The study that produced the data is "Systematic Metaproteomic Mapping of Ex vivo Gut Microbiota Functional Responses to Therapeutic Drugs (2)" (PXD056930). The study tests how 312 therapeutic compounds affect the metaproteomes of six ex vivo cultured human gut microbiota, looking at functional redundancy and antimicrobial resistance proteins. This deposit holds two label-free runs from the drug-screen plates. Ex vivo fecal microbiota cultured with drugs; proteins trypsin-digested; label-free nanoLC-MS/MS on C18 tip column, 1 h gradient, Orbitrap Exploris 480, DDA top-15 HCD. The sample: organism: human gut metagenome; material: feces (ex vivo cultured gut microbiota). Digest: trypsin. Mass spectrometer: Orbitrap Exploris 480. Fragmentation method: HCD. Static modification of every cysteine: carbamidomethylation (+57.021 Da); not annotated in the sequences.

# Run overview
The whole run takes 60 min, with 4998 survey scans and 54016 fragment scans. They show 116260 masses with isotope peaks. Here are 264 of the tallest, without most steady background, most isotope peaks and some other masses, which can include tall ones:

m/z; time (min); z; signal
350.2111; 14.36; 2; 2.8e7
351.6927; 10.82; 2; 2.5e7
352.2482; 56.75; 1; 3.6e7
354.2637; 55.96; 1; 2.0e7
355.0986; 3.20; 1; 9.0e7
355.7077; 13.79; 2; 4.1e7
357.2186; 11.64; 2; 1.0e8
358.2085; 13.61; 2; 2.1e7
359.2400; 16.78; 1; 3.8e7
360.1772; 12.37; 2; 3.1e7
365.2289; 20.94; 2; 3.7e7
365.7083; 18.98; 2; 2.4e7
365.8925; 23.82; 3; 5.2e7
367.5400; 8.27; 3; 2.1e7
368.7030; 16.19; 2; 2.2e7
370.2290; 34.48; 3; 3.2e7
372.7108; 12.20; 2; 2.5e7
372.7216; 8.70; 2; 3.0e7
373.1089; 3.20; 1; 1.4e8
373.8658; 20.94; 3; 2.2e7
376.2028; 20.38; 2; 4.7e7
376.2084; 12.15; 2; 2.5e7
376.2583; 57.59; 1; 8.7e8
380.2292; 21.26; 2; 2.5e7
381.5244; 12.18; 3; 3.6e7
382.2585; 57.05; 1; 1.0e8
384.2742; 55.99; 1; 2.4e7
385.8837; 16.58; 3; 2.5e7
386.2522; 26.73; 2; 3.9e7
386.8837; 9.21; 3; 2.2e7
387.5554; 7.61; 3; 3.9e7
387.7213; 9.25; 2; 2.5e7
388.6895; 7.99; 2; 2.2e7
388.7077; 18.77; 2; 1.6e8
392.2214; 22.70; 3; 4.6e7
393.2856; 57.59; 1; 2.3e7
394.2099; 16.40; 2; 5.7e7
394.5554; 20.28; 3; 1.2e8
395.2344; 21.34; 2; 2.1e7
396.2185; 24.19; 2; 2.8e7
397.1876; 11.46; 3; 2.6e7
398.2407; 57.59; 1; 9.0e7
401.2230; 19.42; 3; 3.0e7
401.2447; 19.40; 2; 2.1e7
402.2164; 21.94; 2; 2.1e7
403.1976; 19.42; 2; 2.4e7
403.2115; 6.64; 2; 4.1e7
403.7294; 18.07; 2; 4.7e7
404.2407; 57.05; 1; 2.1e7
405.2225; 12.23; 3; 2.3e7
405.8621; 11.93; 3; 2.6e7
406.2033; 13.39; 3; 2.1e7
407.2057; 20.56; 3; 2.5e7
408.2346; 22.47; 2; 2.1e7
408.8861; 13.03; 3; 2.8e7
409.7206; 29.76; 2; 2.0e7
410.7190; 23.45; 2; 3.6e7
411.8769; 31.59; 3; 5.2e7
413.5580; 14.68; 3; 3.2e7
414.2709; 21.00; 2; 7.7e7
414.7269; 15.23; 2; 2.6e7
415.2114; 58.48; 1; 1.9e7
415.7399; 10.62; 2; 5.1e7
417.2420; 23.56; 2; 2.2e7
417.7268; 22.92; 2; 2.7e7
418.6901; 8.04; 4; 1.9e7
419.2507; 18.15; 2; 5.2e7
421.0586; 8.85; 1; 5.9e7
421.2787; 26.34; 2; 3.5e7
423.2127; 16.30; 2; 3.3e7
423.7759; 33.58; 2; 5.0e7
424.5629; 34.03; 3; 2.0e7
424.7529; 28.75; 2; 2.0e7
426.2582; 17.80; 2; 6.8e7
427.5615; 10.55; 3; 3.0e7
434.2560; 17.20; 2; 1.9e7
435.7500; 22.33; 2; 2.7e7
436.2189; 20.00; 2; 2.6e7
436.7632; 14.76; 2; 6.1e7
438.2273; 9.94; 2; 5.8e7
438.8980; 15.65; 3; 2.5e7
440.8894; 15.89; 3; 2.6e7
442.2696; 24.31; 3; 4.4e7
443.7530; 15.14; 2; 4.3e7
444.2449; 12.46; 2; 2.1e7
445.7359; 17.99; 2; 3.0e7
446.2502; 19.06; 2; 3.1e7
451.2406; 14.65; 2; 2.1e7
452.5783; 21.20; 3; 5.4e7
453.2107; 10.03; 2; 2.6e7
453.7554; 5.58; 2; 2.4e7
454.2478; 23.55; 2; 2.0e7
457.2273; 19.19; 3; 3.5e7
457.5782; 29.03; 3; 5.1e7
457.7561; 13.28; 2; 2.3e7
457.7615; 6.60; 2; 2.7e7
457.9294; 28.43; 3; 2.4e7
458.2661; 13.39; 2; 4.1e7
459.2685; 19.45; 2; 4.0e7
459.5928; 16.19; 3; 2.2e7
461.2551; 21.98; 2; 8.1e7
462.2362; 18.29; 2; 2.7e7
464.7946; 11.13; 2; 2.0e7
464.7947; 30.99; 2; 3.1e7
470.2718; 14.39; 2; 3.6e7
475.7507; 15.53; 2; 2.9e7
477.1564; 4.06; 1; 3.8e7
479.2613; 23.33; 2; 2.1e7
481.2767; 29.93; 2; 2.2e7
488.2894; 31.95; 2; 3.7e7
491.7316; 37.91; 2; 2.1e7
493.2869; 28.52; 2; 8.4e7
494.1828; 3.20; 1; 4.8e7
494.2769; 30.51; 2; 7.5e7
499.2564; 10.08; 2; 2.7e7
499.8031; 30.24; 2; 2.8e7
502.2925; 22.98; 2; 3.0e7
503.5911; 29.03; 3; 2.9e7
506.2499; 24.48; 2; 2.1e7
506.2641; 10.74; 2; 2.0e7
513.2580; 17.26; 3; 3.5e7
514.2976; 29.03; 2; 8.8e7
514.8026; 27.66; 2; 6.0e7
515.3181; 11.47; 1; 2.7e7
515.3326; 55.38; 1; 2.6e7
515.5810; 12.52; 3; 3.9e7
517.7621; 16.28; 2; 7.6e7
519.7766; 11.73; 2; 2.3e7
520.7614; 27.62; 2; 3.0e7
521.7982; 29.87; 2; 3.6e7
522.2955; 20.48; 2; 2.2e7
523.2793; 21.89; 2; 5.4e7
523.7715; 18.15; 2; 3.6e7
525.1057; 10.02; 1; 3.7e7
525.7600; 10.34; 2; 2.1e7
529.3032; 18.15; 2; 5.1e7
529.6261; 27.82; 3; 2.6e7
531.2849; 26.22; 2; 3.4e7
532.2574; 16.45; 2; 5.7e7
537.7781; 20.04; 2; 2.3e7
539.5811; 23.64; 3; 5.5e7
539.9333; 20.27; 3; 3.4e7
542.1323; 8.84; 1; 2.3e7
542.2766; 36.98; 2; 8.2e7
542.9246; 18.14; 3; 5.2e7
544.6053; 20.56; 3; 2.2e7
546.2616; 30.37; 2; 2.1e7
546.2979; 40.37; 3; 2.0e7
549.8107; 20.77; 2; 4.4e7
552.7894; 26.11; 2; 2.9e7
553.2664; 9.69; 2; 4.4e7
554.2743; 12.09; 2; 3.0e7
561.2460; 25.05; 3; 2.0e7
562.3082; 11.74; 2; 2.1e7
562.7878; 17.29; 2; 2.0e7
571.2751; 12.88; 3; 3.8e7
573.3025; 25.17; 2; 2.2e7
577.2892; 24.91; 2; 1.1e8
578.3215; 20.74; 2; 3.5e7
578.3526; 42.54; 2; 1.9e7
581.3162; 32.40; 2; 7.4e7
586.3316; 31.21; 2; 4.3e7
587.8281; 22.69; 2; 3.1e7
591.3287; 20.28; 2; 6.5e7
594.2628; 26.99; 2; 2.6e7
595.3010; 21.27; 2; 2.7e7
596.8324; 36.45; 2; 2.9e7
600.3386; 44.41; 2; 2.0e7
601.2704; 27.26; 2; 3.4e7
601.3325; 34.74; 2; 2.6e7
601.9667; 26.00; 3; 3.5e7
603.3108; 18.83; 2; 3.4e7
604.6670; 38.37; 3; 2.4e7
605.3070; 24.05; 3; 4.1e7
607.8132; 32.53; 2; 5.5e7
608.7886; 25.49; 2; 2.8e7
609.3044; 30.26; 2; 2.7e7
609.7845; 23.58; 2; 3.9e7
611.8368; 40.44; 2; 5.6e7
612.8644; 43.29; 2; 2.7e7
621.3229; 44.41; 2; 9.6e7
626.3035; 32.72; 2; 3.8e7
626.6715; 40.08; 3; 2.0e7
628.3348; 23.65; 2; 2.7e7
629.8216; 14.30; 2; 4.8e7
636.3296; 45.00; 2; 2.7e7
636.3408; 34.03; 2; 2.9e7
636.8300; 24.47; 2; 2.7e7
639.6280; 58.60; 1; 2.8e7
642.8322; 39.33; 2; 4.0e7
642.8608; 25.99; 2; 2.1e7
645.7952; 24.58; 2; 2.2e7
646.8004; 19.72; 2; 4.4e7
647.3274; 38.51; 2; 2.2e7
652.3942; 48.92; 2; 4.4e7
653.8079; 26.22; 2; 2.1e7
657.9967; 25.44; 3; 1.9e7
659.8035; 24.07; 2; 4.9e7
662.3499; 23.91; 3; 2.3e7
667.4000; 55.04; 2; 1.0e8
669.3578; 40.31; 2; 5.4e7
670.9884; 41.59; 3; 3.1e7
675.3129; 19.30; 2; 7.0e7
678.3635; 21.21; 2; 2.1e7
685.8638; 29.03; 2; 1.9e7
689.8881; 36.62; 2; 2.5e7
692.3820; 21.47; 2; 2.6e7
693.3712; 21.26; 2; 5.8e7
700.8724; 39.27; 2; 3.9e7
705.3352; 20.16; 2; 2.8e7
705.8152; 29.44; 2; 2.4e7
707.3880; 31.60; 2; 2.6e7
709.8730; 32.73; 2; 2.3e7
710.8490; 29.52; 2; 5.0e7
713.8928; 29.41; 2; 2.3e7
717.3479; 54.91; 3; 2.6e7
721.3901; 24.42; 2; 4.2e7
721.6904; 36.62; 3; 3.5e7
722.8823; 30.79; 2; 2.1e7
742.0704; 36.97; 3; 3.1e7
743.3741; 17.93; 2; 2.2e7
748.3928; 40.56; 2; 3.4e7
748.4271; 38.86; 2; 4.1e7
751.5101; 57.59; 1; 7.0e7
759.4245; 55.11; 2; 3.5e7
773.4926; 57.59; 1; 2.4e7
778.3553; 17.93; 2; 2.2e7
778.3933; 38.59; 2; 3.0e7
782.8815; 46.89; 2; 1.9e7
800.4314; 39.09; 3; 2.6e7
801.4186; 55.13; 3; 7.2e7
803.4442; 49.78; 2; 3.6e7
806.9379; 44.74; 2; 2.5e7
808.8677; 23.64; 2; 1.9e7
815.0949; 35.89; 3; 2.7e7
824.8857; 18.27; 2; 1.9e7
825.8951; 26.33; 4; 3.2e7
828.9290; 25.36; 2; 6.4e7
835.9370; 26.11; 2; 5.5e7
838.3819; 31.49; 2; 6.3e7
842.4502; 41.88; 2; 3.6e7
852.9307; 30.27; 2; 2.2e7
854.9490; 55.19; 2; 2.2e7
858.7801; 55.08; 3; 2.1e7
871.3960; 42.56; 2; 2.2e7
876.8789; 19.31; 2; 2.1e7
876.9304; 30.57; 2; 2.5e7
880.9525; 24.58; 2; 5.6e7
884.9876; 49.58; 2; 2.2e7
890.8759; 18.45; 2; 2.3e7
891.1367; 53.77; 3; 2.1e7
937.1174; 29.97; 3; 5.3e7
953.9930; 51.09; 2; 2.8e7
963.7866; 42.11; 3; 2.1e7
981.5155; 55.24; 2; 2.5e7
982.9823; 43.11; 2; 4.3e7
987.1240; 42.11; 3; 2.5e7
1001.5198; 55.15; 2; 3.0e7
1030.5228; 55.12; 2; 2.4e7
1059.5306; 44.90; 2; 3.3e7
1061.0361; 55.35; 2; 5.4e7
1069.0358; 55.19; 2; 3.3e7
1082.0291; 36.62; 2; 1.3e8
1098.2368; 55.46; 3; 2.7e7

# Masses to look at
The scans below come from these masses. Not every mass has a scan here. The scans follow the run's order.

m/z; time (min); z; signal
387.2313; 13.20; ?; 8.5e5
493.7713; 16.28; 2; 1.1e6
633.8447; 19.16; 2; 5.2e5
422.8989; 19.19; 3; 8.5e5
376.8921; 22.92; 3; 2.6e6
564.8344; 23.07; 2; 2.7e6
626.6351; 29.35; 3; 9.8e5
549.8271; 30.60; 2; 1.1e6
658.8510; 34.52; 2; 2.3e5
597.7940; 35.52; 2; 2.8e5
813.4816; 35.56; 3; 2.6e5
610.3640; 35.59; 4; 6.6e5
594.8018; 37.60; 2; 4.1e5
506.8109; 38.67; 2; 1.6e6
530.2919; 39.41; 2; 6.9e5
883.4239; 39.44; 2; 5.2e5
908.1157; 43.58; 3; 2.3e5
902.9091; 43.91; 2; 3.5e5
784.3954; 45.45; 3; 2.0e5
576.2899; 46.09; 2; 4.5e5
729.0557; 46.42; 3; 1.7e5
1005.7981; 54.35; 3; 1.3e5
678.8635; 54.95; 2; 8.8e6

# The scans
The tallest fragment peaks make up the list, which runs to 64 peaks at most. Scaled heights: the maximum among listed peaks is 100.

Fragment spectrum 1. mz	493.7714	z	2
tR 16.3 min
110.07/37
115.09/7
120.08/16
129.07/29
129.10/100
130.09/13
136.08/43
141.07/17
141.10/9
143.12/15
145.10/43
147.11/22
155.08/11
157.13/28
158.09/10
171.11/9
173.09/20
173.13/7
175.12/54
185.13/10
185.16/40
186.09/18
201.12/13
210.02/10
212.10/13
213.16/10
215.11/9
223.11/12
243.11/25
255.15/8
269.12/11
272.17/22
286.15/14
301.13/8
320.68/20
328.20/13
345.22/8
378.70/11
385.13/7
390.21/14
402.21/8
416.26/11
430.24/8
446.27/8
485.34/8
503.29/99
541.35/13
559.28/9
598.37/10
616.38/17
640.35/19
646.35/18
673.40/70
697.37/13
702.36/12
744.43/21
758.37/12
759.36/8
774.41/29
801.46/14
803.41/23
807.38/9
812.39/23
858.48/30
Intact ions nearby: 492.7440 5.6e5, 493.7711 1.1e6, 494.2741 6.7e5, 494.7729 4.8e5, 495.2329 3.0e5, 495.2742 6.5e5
Possible identities:
* GAGGAGISAAVR, 99%
Fragment matches: 129.07 b2 | 158.09 a3 | 175.12 y1 | 186.09 b3 | 215.11 a4 | 243.11 b4 | 328.20 y3-NH3 | 345.22 y3 | 416.26 y4 | 503.29 y5 | 598.37 y6-H2O | 616.38 y6 | 673.40 y7 | 744.43 y8 | 801.46 y9 | 858.48 y10

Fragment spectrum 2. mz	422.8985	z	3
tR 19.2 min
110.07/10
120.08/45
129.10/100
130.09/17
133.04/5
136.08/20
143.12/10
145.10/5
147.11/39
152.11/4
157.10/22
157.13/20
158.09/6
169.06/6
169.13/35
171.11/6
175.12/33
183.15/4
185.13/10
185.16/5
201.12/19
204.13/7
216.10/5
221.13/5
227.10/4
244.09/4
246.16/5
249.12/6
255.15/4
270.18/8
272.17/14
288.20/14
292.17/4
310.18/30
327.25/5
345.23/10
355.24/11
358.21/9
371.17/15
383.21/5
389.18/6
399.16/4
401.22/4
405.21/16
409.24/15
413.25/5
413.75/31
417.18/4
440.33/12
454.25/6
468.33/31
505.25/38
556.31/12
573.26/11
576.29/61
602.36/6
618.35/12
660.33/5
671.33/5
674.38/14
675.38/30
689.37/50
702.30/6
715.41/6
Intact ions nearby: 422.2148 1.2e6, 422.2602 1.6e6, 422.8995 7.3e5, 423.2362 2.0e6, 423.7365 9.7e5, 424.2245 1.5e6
Possible identities:
* RVVLPEGDEPR, 99%
Fragment matches: 120.08 b2-NH3++ | 158.09 y1-NH3 | 175.12 y1 | 255.15 y2-NH3 | 272.17 y2 | 327.25 a3 | 355.24 b3 | 401.22 y3 | 440.33 a4 | 468.33 b4 | 573.26 y5 | 702.30 y6

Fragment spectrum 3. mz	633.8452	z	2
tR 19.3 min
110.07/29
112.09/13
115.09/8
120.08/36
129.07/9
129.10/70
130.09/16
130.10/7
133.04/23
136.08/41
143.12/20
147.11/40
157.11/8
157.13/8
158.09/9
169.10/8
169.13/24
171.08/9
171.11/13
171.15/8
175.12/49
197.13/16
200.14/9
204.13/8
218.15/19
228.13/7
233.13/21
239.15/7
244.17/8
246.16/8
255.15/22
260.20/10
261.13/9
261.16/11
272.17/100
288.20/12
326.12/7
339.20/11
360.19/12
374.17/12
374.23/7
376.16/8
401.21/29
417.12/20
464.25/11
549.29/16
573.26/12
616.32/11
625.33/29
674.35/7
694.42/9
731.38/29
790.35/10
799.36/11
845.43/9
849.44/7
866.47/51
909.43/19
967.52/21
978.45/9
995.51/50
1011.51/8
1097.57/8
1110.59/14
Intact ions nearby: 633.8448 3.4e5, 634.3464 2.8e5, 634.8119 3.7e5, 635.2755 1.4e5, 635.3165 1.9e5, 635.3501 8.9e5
Same neutral mass as scan 2, at another charge and at about the same time. The peaks in common include scan 2's y1, y2, y3 and y5.
Possible identities:
* RVVLPEGDEPR, 99%
Fragment matches: 112.09 immonium R-NH3 | 157.11 y1-H2O | 158.09 y1-NH3 | 175.12 y1 | 239.15 b2-NH3 | 255.15 y2-NH3 | 272.17 y2 | 339.20 b6-NH3++ | 401.21 y3 | 573.26 y5 | 625.33 prec-NH3++ | 694.42 b6 | 799.36 y7 | 849.44 b8-NH3 | 866.47 b8 | 967.52 a9 | 995.51 b9 | 1011.51 y9

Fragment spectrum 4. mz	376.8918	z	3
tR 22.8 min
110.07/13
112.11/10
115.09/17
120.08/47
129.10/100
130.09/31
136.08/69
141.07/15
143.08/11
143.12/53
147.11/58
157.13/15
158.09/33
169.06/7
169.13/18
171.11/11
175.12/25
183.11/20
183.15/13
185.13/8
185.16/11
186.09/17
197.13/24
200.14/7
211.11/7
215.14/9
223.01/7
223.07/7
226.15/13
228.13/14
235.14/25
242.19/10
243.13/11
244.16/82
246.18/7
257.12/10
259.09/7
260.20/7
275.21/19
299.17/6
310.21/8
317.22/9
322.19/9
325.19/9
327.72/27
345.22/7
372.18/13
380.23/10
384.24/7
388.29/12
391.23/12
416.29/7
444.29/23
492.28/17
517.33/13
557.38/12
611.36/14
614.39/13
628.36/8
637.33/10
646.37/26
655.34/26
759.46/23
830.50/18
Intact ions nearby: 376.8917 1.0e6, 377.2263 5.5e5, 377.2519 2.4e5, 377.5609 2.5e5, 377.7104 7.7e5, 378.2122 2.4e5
Possible identities:
* LNAALEELKK, 99%
Fragment matches: 129.10 y1-H2O | 130.09 y1-NH3 | 147.11 y1 | 200.14 a2 | 211.11 b2-NH3 | 228.13 b2 | 257.12 int(NAA) | 275.21 y2 | 299.17 b3 | 372.18 int(LEE) | 380.23 y6++ | 388.29 y3 | 517.33 y4 | 628.36 y5-H2O | 646.37 y5 | 759.46 y6 | 830.50 y7

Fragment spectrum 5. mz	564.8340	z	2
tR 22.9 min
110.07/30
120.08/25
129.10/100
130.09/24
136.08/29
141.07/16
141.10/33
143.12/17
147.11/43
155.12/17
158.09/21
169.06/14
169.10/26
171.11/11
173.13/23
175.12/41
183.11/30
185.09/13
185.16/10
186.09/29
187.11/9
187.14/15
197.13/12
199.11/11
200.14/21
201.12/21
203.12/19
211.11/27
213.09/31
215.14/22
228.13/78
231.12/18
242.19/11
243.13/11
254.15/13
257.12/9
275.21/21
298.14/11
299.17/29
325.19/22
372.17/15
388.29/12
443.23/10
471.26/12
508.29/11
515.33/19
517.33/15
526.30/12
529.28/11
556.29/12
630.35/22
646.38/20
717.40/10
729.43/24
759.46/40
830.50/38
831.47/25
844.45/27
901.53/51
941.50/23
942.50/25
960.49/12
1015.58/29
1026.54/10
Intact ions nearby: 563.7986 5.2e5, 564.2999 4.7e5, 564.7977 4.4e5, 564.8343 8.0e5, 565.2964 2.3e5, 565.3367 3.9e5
The same neutral mass as scan 4, in a different charge state and at about the same time. The peaks in common include scan 4's b3, y1, y2, y3, y4, y5, y6 and y7.
Possible identities:
* LNAALEELKK, 99%
Fragment matches: 129.10 y1-H2O | 130.09 y1-NH3 | 147.11 y1 | 200.14 a2 | 211.11 b2-NH3 | 228.13 b2 | 257.12 int(NAA) | 275.21 y2 | 299.17 b3 | 372.17 int(LEE) | 388.29 y3 | 508.29 y9++ | 517.33 y4 | 646.38 y5 | 759.46 y6 | 830.50 y7 | 901.53 y8 | 1015.58 y9

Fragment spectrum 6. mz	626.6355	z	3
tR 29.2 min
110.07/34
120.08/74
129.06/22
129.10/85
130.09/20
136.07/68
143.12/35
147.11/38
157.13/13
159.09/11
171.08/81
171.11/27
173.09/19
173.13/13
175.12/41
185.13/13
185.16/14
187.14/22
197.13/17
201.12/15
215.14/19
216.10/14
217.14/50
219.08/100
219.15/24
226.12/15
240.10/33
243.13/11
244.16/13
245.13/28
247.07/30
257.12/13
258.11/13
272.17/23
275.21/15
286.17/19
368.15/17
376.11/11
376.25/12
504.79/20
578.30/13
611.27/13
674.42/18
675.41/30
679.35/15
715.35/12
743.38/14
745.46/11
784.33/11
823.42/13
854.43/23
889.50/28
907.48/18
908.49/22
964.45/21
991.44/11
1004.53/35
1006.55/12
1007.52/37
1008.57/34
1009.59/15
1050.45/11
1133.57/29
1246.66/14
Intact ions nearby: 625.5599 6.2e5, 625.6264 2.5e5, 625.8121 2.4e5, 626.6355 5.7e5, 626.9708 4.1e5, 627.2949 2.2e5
Possible identities:
* DMEQQLEDGSAANLTKK, 99%
Fragment matches: 129.10 y1-H2O | 130.09 y1-NH3 | 147.11 y1 | 216.10 int(GSA) | 219.08 a2 | 247.07 b2 | 257.12 int(AAN) | 275.21 y2 | 376.11 b3 | 376.25 y3 | 674.42 y6 | 743.38 y14-NH3++ | 745.46 y7 | 889.50 y9 | 1004.53 y10 | 1133.57 y11 | 1246.66 y12

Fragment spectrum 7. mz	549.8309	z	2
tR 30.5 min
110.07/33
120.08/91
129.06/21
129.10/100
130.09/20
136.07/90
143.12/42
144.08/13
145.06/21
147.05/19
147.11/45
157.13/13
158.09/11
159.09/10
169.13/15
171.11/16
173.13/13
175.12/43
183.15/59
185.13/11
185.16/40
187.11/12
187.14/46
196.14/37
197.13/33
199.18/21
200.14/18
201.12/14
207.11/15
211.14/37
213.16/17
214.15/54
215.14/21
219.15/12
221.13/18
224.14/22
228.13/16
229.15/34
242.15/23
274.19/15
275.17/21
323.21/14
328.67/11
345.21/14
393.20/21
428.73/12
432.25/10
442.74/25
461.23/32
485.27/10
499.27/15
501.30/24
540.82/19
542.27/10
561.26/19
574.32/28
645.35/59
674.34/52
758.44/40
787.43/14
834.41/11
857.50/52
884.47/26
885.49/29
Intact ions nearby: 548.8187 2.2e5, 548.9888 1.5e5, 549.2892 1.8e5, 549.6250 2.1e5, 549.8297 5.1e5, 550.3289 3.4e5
Possible identities:
* QIVIALGEGAK, 99%
Fragment matches: 129.10 y1-H2O | 130.09 y1-NH3 | 147.11 y1 | 200.14 y2-H2O | 201.12 y2-NH3 | 214.15 a2 | 224.14 b2-H2O | 242.15 b2 | 275.17 y3 | 323.21 b3-H2O | 461.23 y5 | 540.82 prec-H2O++ | 574.32 y6 | 645.35 y7 | 758.44 y8 | 857.50 y9
Further peaks fit a co-eluting peptide: LVPIIADEAR (2+), giving 175.12 y1 | 213.16 b2 | 561.26 y5 | 674.34 y6 | 787.43 y7 | 884.47 y8

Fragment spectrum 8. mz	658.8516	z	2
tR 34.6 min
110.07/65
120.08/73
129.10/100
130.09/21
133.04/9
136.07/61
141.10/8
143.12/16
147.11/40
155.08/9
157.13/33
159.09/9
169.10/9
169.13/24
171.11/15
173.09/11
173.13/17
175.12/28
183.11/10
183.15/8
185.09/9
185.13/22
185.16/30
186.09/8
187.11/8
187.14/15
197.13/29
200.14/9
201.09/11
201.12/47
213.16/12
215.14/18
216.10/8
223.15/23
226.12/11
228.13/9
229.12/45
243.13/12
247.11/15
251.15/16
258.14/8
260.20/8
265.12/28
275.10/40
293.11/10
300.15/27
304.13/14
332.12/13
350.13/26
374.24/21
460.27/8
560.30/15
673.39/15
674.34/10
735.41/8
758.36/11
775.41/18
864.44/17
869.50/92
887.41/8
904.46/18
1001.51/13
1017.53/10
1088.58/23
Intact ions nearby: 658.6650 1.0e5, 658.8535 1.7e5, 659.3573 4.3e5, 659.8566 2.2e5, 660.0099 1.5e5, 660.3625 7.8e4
Possible identities:
* VEALESEVAELK, 99%
Fragment matches: 129.10 y1-H2O | 130.09 y1-NH3 | 147.11 y1 | 201.12 a2 | 229.12 b2 | 260.20 y2 | 300.15 b3 | 460.27 y4 | 758.36 b7 | 775.41 y7 | 904.46 y8 | 1017.53 y9 | 1088.58 y10

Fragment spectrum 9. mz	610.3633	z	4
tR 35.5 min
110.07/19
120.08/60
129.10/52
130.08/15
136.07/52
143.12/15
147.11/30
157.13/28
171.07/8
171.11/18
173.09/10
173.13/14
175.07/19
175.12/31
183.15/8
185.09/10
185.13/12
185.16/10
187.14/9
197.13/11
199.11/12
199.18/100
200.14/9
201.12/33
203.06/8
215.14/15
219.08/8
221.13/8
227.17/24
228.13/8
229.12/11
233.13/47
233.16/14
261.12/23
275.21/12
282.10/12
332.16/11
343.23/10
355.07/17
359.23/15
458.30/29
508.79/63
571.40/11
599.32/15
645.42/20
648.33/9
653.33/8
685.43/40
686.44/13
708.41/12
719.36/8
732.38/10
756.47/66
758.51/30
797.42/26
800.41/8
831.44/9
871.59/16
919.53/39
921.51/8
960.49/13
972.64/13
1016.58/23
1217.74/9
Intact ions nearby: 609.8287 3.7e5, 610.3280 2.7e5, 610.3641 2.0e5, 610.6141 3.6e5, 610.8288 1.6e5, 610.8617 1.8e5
Possible identities:
* LIGSAQRVPTPTGSTTILTAVVKK, 90%
Fragment matches: 129.10 y1-H2O | 130.08 y1-NH3 | 147.11 y1 | 199.18 a2 | 227.17 b2 | 275.21 y2 | 645.42 y6 | 708.41 b7-H2O | 758.51 y7 | 871.59 y8 | 972.64 y9 | 1217.74 y12
Further peaks fit a co-eluting peptide: DSPYANIVAIR (2+), giving 175.12 y1 | 203.06 b2 | 359.23 y3 | 458.30 y4 | 685.43 y6 | 756.47 y7 | 919.53 y8 | 1016.58 y9

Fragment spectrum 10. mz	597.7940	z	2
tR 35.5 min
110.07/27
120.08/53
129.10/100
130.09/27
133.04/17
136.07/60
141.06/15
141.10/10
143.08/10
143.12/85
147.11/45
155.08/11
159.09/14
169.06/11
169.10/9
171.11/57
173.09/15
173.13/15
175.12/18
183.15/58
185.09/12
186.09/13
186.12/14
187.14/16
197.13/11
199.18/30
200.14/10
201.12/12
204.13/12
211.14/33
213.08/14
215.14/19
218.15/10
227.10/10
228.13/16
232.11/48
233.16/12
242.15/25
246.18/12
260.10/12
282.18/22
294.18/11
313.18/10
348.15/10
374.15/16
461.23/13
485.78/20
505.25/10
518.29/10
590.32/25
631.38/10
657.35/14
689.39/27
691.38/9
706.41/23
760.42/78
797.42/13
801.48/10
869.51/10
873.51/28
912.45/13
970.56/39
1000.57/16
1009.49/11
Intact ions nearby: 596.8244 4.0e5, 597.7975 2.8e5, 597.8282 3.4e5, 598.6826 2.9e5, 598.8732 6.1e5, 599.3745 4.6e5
Possible identities:
* ANPDFNIEFK, 90%
Fragment matches: 120.08 immonium F | 129.10 y1-H2O | 130.09 y1-NH3 | 147.11 y1 | 169.06 b2-NH3 | 186.09 b2 | 294.18 y2 | 505.25 y8++ | 518.29 y4-H2O | 797.42 y6 | 912.45 y7 | 1009.49 y8

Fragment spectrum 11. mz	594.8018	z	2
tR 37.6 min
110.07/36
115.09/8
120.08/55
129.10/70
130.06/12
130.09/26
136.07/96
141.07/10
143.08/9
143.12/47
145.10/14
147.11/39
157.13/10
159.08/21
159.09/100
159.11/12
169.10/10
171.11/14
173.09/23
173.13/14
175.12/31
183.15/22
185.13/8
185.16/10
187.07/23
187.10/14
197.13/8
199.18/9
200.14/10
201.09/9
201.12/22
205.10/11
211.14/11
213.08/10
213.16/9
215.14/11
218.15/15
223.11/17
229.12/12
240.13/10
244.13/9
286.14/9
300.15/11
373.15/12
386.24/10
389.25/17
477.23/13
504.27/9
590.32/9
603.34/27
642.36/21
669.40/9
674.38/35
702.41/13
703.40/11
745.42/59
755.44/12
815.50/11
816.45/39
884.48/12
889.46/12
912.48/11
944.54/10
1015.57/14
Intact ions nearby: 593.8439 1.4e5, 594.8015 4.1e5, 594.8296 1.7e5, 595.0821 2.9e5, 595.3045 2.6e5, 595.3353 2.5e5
Possible identities:
* ADWAAAVDLTR, 99%
Fragment matches: 159.08 a2 | 159.09 immonium W | 175.12 y1 | 187.07 b2 | 286.14 int(AVD) | 373.15 b3 | 389.25 y3 | 504.27 y4 | 603.34 y5 | 674.38 y6 | 745.42 y7 | 816.45 y8

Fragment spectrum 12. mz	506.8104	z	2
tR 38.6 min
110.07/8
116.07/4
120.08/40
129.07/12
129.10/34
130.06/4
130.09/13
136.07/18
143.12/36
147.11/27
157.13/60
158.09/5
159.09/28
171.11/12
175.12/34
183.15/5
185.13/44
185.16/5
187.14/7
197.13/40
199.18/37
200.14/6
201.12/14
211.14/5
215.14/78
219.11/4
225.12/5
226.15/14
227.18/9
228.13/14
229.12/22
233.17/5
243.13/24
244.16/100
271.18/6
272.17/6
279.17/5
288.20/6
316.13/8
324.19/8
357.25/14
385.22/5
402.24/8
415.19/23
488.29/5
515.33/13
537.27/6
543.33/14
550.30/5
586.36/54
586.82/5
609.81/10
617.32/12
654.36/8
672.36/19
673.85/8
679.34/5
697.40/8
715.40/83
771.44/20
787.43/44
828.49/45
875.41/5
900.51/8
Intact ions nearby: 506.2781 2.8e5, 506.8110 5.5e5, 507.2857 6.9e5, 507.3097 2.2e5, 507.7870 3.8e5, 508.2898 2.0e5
Possible identities:
* ALIEALNLR, 99%
Fragment matches: 157.13 a2 | 158.09 y1-NH3 | 175.12 y1 | 185.13 b2 | 271.18 y2-NH3 | 288.20 y2 | 385.22 y3-NH3 | 402.24 y3 | 515.33 y4 | 586.36 y5 | 697.40 y6-H2O | 715.40 y6 | 828.49 y7

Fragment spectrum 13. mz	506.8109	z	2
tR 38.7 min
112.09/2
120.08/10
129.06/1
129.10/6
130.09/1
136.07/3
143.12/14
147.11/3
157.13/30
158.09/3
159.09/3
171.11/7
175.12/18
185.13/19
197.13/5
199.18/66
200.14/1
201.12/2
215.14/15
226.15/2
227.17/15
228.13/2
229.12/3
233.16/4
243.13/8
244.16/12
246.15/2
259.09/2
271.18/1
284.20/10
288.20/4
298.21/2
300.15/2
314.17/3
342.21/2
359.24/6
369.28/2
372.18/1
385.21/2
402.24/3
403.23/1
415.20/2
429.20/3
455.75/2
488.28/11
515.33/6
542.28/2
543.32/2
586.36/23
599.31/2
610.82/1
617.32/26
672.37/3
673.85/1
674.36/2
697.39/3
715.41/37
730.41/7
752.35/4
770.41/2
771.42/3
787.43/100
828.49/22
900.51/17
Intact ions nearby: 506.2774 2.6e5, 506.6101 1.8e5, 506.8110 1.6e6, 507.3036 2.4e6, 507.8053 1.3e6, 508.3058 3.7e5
Same precursor as scan 12 and at about the same time. The peaks in common include that scan's b2, y1, y2, y3, y4, y5, y6 and y7.
Possible identities:
* ALIEALNLR, 99%
Fragment matches: 112.09 immonium R-NH3 | 157.13 a2 | 158.09 y1-NH3 | 175.12 y1 | 185.13 b2 | 271.18 y2-NH3 | 288.20 y2 | 298.21 b3 | 314.17 int(IEA) | 385.21 y3-NH3 | 402.24 y3 | 515.33 y4 | 586.36 y5 | 697.39 y6-H2O | 715.41 y6 | 828.49 y7

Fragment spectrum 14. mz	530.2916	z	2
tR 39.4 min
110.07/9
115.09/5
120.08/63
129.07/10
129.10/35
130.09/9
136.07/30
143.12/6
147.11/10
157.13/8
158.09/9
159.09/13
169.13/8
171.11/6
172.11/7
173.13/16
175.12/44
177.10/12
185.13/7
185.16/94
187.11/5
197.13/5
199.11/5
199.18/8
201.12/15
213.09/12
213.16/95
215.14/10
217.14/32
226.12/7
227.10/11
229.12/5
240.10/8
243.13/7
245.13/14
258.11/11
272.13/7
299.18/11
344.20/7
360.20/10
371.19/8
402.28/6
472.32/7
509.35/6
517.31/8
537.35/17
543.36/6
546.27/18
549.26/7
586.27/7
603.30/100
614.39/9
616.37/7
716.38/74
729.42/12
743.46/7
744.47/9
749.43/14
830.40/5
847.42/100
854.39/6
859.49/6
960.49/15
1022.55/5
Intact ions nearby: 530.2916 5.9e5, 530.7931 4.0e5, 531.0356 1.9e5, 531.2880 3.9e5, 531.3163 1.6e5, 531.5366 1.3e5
Possible identities:
* VLMLGWANR, 99%
Fragment matches: 143.12 int(LG-CO) | 158.09 y1-NH3 | 159.09 immonium W | 171.11 int(LG) | 175.12 y1 | 185.16 a2 | 213.16 b2 | 217.14 int(LM-CO) | 245.13 int(LM) | 272.13 y2-NH3 | 344.20 b3 | 360.20 y3 | 546.27 y4 | 586.27 y5-NH3 | 603.30 y5 | 716.38 y6 | 847.42 y7 | 960.49 y8
Further peaks fit a co-eluting peptide: EQIIFPEIEYDKVDKVR (4+), giving 258.11 b2 | 371.19 b3 | 402.28 y3 | 517.31 y4 | 616.37 y5 | 744.47 y6 | 859.49 y7 | 1022.55 y8

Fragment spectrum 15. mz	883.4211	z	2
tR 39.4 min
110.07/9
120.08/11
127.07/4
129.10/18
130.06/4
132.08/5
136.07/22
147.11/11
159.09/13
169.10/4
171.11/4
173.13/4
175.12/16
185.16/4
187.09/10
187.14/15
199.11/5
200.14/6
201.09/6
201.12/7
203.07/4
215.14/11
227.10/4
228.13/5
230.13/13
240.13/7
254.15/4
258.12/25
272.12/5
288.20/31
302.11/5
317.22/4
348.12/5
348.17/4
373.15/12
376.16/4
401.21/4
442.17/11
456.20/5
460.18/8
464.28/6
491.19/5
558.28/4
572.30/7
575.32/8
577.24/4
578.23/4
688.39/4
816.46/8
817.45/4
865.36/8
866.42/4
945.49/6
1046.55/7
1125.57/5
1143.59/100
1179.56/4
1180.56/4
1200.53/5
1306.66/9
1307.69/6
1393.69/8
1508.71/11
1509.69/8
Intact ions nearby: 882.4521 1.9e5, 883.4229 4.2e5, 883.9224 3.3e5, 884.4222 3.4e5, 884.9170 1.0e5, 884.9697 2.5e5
Possible identities:
* AWDSYPTEQIATDIR, 99%
Fragment matches: 136.07 immonium Y | 159.09 immonium W | 171.11 int(PT-CO) | 175.12 y1 | 199.11 int(PT) | 203.07 int(DS) | 230.13 a2 | 258.12 b2 | 288.20 y2 | 302.11 int(WD) | 373.15 b3 | 442.17 b4-H2O | 456.20 int(PTEQ) | 460.18 b4 | 558.28 y5-NH3 | 572.30 y10++ | 575.32 y5 | 688.39 y6 | 816.46 y7 | 945.49 y8 | 1046.55 y9 | 1125.57 y10-H2O | 1143.59 y10 | 1306.66 y11 | 1393.69 y12 | 1508.71 y13

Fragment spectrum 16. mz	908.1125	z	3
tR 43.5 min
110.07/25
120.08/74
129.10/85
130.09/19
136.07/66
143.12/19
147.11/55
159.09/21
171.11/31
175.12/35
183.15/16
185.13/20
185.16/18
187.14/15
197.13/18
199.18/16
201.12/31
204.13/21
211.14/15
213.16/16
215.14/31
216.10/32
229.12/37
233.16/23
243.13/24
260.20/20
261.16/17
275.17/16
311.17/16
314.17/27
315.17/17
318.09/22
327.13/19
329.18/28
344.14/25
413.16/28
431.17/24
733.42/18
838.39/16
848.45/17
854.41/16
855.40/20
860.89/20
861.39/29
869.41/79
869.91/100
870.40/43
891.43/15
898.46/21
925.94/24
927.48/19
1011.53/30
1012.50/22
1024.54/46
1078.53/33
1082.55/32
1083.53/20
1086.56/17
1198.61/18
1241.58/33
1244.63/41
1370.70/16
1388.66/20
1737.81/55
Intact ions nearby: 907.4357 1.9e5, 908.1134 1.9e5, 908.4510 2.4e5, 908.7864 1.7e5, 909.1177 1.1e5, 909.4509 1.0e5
Possible identities:
* IDDSLNTLLPDNSNQAYDMKDVIK, 90%
Fragment matches: 129.10 y1-H2O | 130.09 y1-NH3 | 136.07 immonium Y | 147.11 y1 | 201.12 a2 | 229.12 b2 | 260.20 y2 | 311.17 int(LNT-H2O) | 318.09 int(DDS) | 327.13 int(PDN) | 329.18 int(LNT) | 344.14 b3 | 413.16 b4-H2O | 431.17 b4 | 733.42 y6 | 848.45 y7 | 854.41 b8-H2O | 855.40 b8-NH3 | 860.89 y15-NH3++ | 861.39 y15-NH3++ 13C | 869.41 y15++ | 869.91 y15++ 13C | 925.94 y16++ | 1011.53 y8 | 1082.55 y9 | 1737.81 y15

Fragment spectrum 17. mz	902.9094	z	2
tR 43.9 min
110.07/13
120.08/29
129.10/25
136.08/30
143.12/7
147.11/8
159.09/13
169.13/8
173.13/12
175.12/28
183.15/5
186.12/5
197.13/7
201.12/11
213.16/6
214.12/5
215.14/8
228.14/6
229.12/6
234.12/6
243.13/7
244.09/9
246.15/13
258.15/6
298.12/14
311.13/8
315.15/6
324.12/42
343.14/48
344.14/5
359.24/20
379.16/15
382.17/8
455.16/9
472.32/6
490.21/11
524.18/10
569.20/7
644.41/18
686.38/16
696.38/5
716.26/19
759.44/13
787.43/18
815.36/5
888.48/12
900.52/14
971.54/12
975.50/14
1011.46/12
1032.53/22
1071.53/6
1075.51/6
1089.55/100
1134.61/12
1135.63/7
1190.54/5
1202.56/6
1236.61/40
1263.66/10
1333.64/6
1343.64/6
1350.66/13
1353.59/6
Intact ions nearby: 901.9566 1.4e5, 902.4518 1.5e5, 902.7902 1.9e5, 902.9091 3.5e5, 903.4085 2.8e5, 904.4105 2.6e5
Possible identities:
* (-17.03)-QDPMNFGGSEDATILAR, 99%
Fragment matches: 120.08 immonium F | 175.12 y1 | 197.13 int(TI-H2O) | 215.14 int(TI) | 246.15 y2 | 324.12 b3 | 343.14 int(PMN) | 359.24 y3 | 455.16 b4 | 472.32 y4 | 490.21 int(PMNF) | 569.20 b5 | 644.41 y6 | 716.26 b6 | 759.44 y7 | 888.48 y8 | 975.50 y9 | 1032.53 y10 | 1071.53 y11-H2O | 1089.55 y11 | 1236.61 y12 | 1333.64 y13-NH3 | 1350.66 y13

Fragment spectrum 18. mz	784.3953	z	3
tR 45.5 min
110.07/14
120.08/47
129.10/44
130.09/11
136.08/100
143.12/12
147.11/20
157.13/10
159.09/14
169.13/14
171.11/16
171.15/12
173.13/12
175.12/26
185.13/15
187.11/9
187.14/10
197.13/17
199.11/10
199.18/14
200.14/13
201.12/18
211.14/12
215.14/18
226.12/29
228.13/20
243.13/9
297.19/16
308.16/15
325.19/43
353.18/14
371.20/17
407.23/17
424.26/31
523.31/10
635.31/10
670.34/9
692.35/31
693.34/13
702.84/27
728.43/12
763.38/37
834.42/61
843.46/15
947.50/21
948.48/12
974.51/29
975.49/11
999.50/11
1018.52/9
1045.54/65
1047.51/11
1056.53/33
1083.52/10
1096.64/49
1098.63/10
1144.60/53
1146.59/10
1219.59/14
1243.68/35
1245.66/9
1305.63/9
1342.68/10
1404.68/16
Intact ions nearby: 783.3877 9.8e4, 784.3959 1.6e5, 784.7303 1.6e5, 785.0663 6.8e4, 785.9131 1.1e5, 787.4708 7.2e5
Possible identities:
* DIGRVEESLGYNAIAAGFQGQR, 99%
Fragment matches: 120.08 immonium F | 136.08 immonium Y | 175.12 y1 | 201.12 a2 | 635.31 y5 | 670.34 b6 | 692.35 y6 | 702.84 b13++ | 763.38 y7 | 834.42 y8 | 947.50 y9 | 999.50 b9 | 1018.52 y10 | 1056.53 b10 | 1219.59 b11 | 1404.68 b13

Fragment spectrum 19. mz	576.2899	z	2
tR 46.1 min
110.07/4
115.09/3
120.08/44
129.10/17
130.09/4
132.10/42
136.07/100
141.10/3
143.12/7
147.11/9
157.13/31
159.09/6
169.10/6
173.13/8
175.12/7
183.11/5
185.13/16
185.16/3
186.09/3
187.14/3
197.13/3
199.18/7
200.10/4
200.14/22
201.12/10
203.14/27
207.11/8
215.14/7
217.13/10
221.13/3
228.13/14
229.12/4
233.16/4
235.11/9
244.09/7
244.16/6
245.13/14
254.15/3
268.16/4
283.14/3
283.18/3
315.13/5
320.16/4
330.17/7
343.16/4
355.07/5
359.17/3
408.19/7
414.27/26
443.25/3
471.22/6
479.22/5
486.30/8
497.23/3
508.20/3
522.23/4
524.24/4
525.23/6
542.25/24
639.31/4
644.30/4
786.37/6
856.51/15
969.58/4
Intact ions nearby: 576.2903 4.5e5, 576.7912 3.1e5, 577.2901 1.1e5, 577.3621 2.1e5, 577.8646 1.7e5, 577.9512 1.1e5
Possible identities:
* NLDQAPFYAI, 99%
Fragment matches: 120.08 immonium F | 132.10 y1 | 136.07 immonium Y | 141.10 int(AP-CO) | 169.10 int(AP) | 185.13 y2-H2O | 200.10 int(QA) | 200.14 a2 | 201.12 int(LD-CO) | 203.14 y2 | 207.11 int(YA-CO) | 217.13 int(PF-CO) | 228.13 b2 | 229.12 int(LD) | 235.11 int(YA) | 244.09 int(DQ) | 245.13 int(PF) | 315.13 int(DQA) | 343.16 b3 | 408.19 int(PFY) | 471.22 b4 | 479.22 int(APFY) | 524.24 b5-H2O | 525.23 b5-NH3 | 542.25 b5 | 639.31 b6 | 786.37 b7

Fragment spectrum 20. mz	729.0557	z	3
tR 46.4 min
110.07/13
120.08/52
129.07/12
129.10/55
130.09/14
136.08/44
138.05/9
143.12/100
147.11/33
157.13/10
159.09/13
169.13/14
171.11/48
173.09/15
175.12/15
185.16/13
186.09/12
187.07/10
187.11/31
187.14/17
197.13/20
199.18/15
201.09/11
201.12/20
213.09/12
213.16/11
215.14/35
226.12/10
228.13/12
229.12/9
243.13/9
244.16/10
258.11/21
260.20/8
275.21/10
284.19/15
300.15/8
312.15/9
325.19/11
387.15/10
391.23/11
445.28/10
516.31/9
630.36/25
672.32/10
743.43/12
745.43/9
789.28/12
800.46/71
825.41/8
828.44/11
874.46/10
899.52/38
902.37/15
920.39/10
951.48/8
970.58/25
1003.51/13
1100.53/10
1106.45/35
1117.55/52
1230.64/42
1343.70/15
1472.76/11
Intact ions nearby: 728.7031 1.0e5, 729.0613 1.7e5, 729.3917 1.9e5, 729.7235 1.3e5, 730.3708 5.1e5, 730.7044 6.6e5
Possible identities:
* GILTAEGAEIINEENWGLKK, 99%
Fragment matches: 129.10 y1-H2O | 130.09 y1-NH3 | 143.12 a2 | 147.11 y1 | 159.09 immonium W | 171.11 b2 | 275.21 y2 | 284.19 b3 | 387.15 int(EGAE) | 745.43 y6 | 874.46 y7 | 951.48 y17++ | 1003.51 y8 | 1100.53 y9-NH3 | 1117.55 y9 | 1230.64 y10 | 1472.76 y12

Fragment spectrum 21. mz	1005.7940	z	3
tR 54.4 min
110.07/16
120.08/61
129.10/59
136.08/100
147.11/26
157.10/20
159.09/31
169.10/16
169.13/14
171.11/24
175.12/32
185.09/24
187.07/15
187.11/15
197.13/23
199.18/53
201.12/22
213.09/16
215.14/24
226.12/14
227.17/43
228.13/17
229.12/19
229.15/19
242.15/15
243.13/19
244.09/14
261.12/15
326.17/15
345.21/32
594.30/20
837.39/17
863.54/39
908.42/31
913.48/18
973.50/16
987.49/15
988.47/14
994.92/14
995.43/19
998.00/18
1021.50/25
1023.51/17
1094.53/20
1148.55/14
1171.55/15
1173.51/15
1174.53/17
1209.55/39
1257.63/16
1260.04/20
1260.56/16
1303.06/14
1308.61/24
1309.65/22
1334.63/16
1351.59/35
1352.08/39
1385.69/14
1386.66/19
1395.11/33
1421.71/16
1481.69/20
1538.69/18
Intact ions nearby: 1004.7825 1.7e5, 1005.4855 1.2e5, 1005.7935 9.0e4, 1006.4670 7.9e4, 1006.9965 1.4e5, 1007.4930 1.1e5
Possible identities:
* LLSPSTADEIWNECNELLAQDNFSAR + a sodium ion in place of a proton (+21.982 Da) (site open), 40%
Fragment matches: 120.08 immonium F | 159.09 immonium W | 175.12 y1 | 199.18 a2 | 227.17 b2 | 594.30 y5 | 837.39 y7 | 908.42 y8 | 994.92 y16++ | 1021.50 y9 | 1173.51 y19++ | 1303.06 y22++ | 1309.65 b12-H2O | 1351.59 y23++ | 1395.11 y24++

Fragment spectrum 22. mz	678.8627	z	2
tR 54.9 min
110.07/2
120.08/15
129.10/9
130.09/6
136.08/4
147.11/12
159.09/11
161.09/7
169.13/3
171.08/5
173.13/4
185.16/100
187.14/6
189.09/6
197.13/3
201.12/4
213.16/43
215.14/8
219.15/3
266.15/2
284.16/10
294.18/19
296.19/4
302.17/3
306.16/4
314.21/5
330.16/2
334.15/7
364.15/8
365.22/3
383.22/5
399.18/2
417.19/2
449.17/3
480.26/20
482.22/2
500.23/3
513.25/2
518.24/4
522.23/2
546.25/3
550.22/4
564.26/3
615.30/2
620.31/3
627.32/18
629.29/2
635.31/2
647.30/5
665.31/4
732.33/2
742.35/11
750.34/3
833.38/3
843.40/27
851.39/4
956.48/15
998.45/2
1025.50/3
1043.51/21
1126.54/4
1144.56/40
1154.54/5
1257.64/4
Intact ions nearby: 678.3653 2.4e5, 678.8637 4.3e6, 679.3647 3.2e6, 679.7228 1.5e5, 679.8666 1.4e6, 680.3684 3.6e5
Possible identities:
* VLTSLTDFWFK, 99%
Fragment matches: 120.08 immonium F | 129.10 y1-H2O | 130.09 y1-NH3 | 147.11 y1 | 159.09 immonium W | 161.09 int(TS-CO) | 171.08 int(TS-H2O) | 173.13 int(SL-CO) | 185.16 a2 | 187.14 int(LT-CO) | 189.09 int(TS) | 197.13 int(LT-H2O) | 201.12 int(SL) | 213.16 b2 | 215.14 int(LT) | 284.16 int(LTS-H2O) | 294.18 y2 | 296.19 b3-H2O | 302.17 int(LTS) | 306.16 int(FW-CO) | 314.21 b3 | 330.16 int(LTD) | 334.15 int(FW) | 364.15 int(TDF) | 383.22 b4-H2O | 417.19 int(SLTD) | 480.26 y3 | 513.25 y8-H2O++ | 550.22 int(TDFW) | 620.31 y10-H2O++ | 627.32 y4 | 742.35 y5 | 843.40 y6 | 956.48 y7 | 1025.50 y8-H2O | 1043.51 y8 | 1126.54 y9-H2O | 1144.56 y9 | 1257.64 y10

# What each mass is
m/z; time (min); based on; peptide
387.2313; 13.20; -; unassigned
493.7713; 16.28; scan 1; GAGGAGISAAVR
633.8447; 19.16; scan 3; RVVLPEGDEPR
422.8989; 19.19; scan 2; RVVLPEGDEPR
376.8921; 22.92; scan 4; LNAALEELKK
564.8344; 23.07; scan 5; LNAALEELKK
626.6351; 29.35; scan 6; DMEQQLEDGSAANLTKK
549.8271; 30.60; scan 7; QIVIALGEGAK
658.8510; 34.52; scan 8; VEALESEVAELK
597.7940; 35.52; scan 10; ANPDFNIEFK
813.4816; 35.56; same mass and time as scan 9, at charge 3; LIGSAQRVPTPTGSTTILTAVVKK
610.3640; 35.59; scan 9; LIGSAQRVPTPTGSTTILTAVVKK
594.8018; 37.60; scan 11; ADWAAAVDLTR
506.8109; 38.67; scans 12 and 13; ALIEALNLR
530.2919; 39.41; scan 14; VLMLGWANR
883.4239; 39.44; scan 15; AWDSYPTEQIATDIR
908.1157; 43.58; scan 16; IDDSLNTLLPDNSNQAYDMKDVIK
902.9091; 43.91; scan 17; (-17.03)-QDPMNFGGSEDATILAR
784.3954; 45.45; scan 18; DIGRVEESLGYNAIAAGFQGQR
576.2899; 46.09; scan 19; NLDQAPFYAI
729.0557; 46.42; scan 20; GILTAEGAEIINEENWGLKK
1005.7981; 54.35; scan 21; LLSPSTADEIWNECNELLAQDNFSAR with a sodium ion in place of a proton (+21.982 Da) (unlocalised) (only a guess)
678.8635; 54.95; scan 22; VLTSLTDFWFK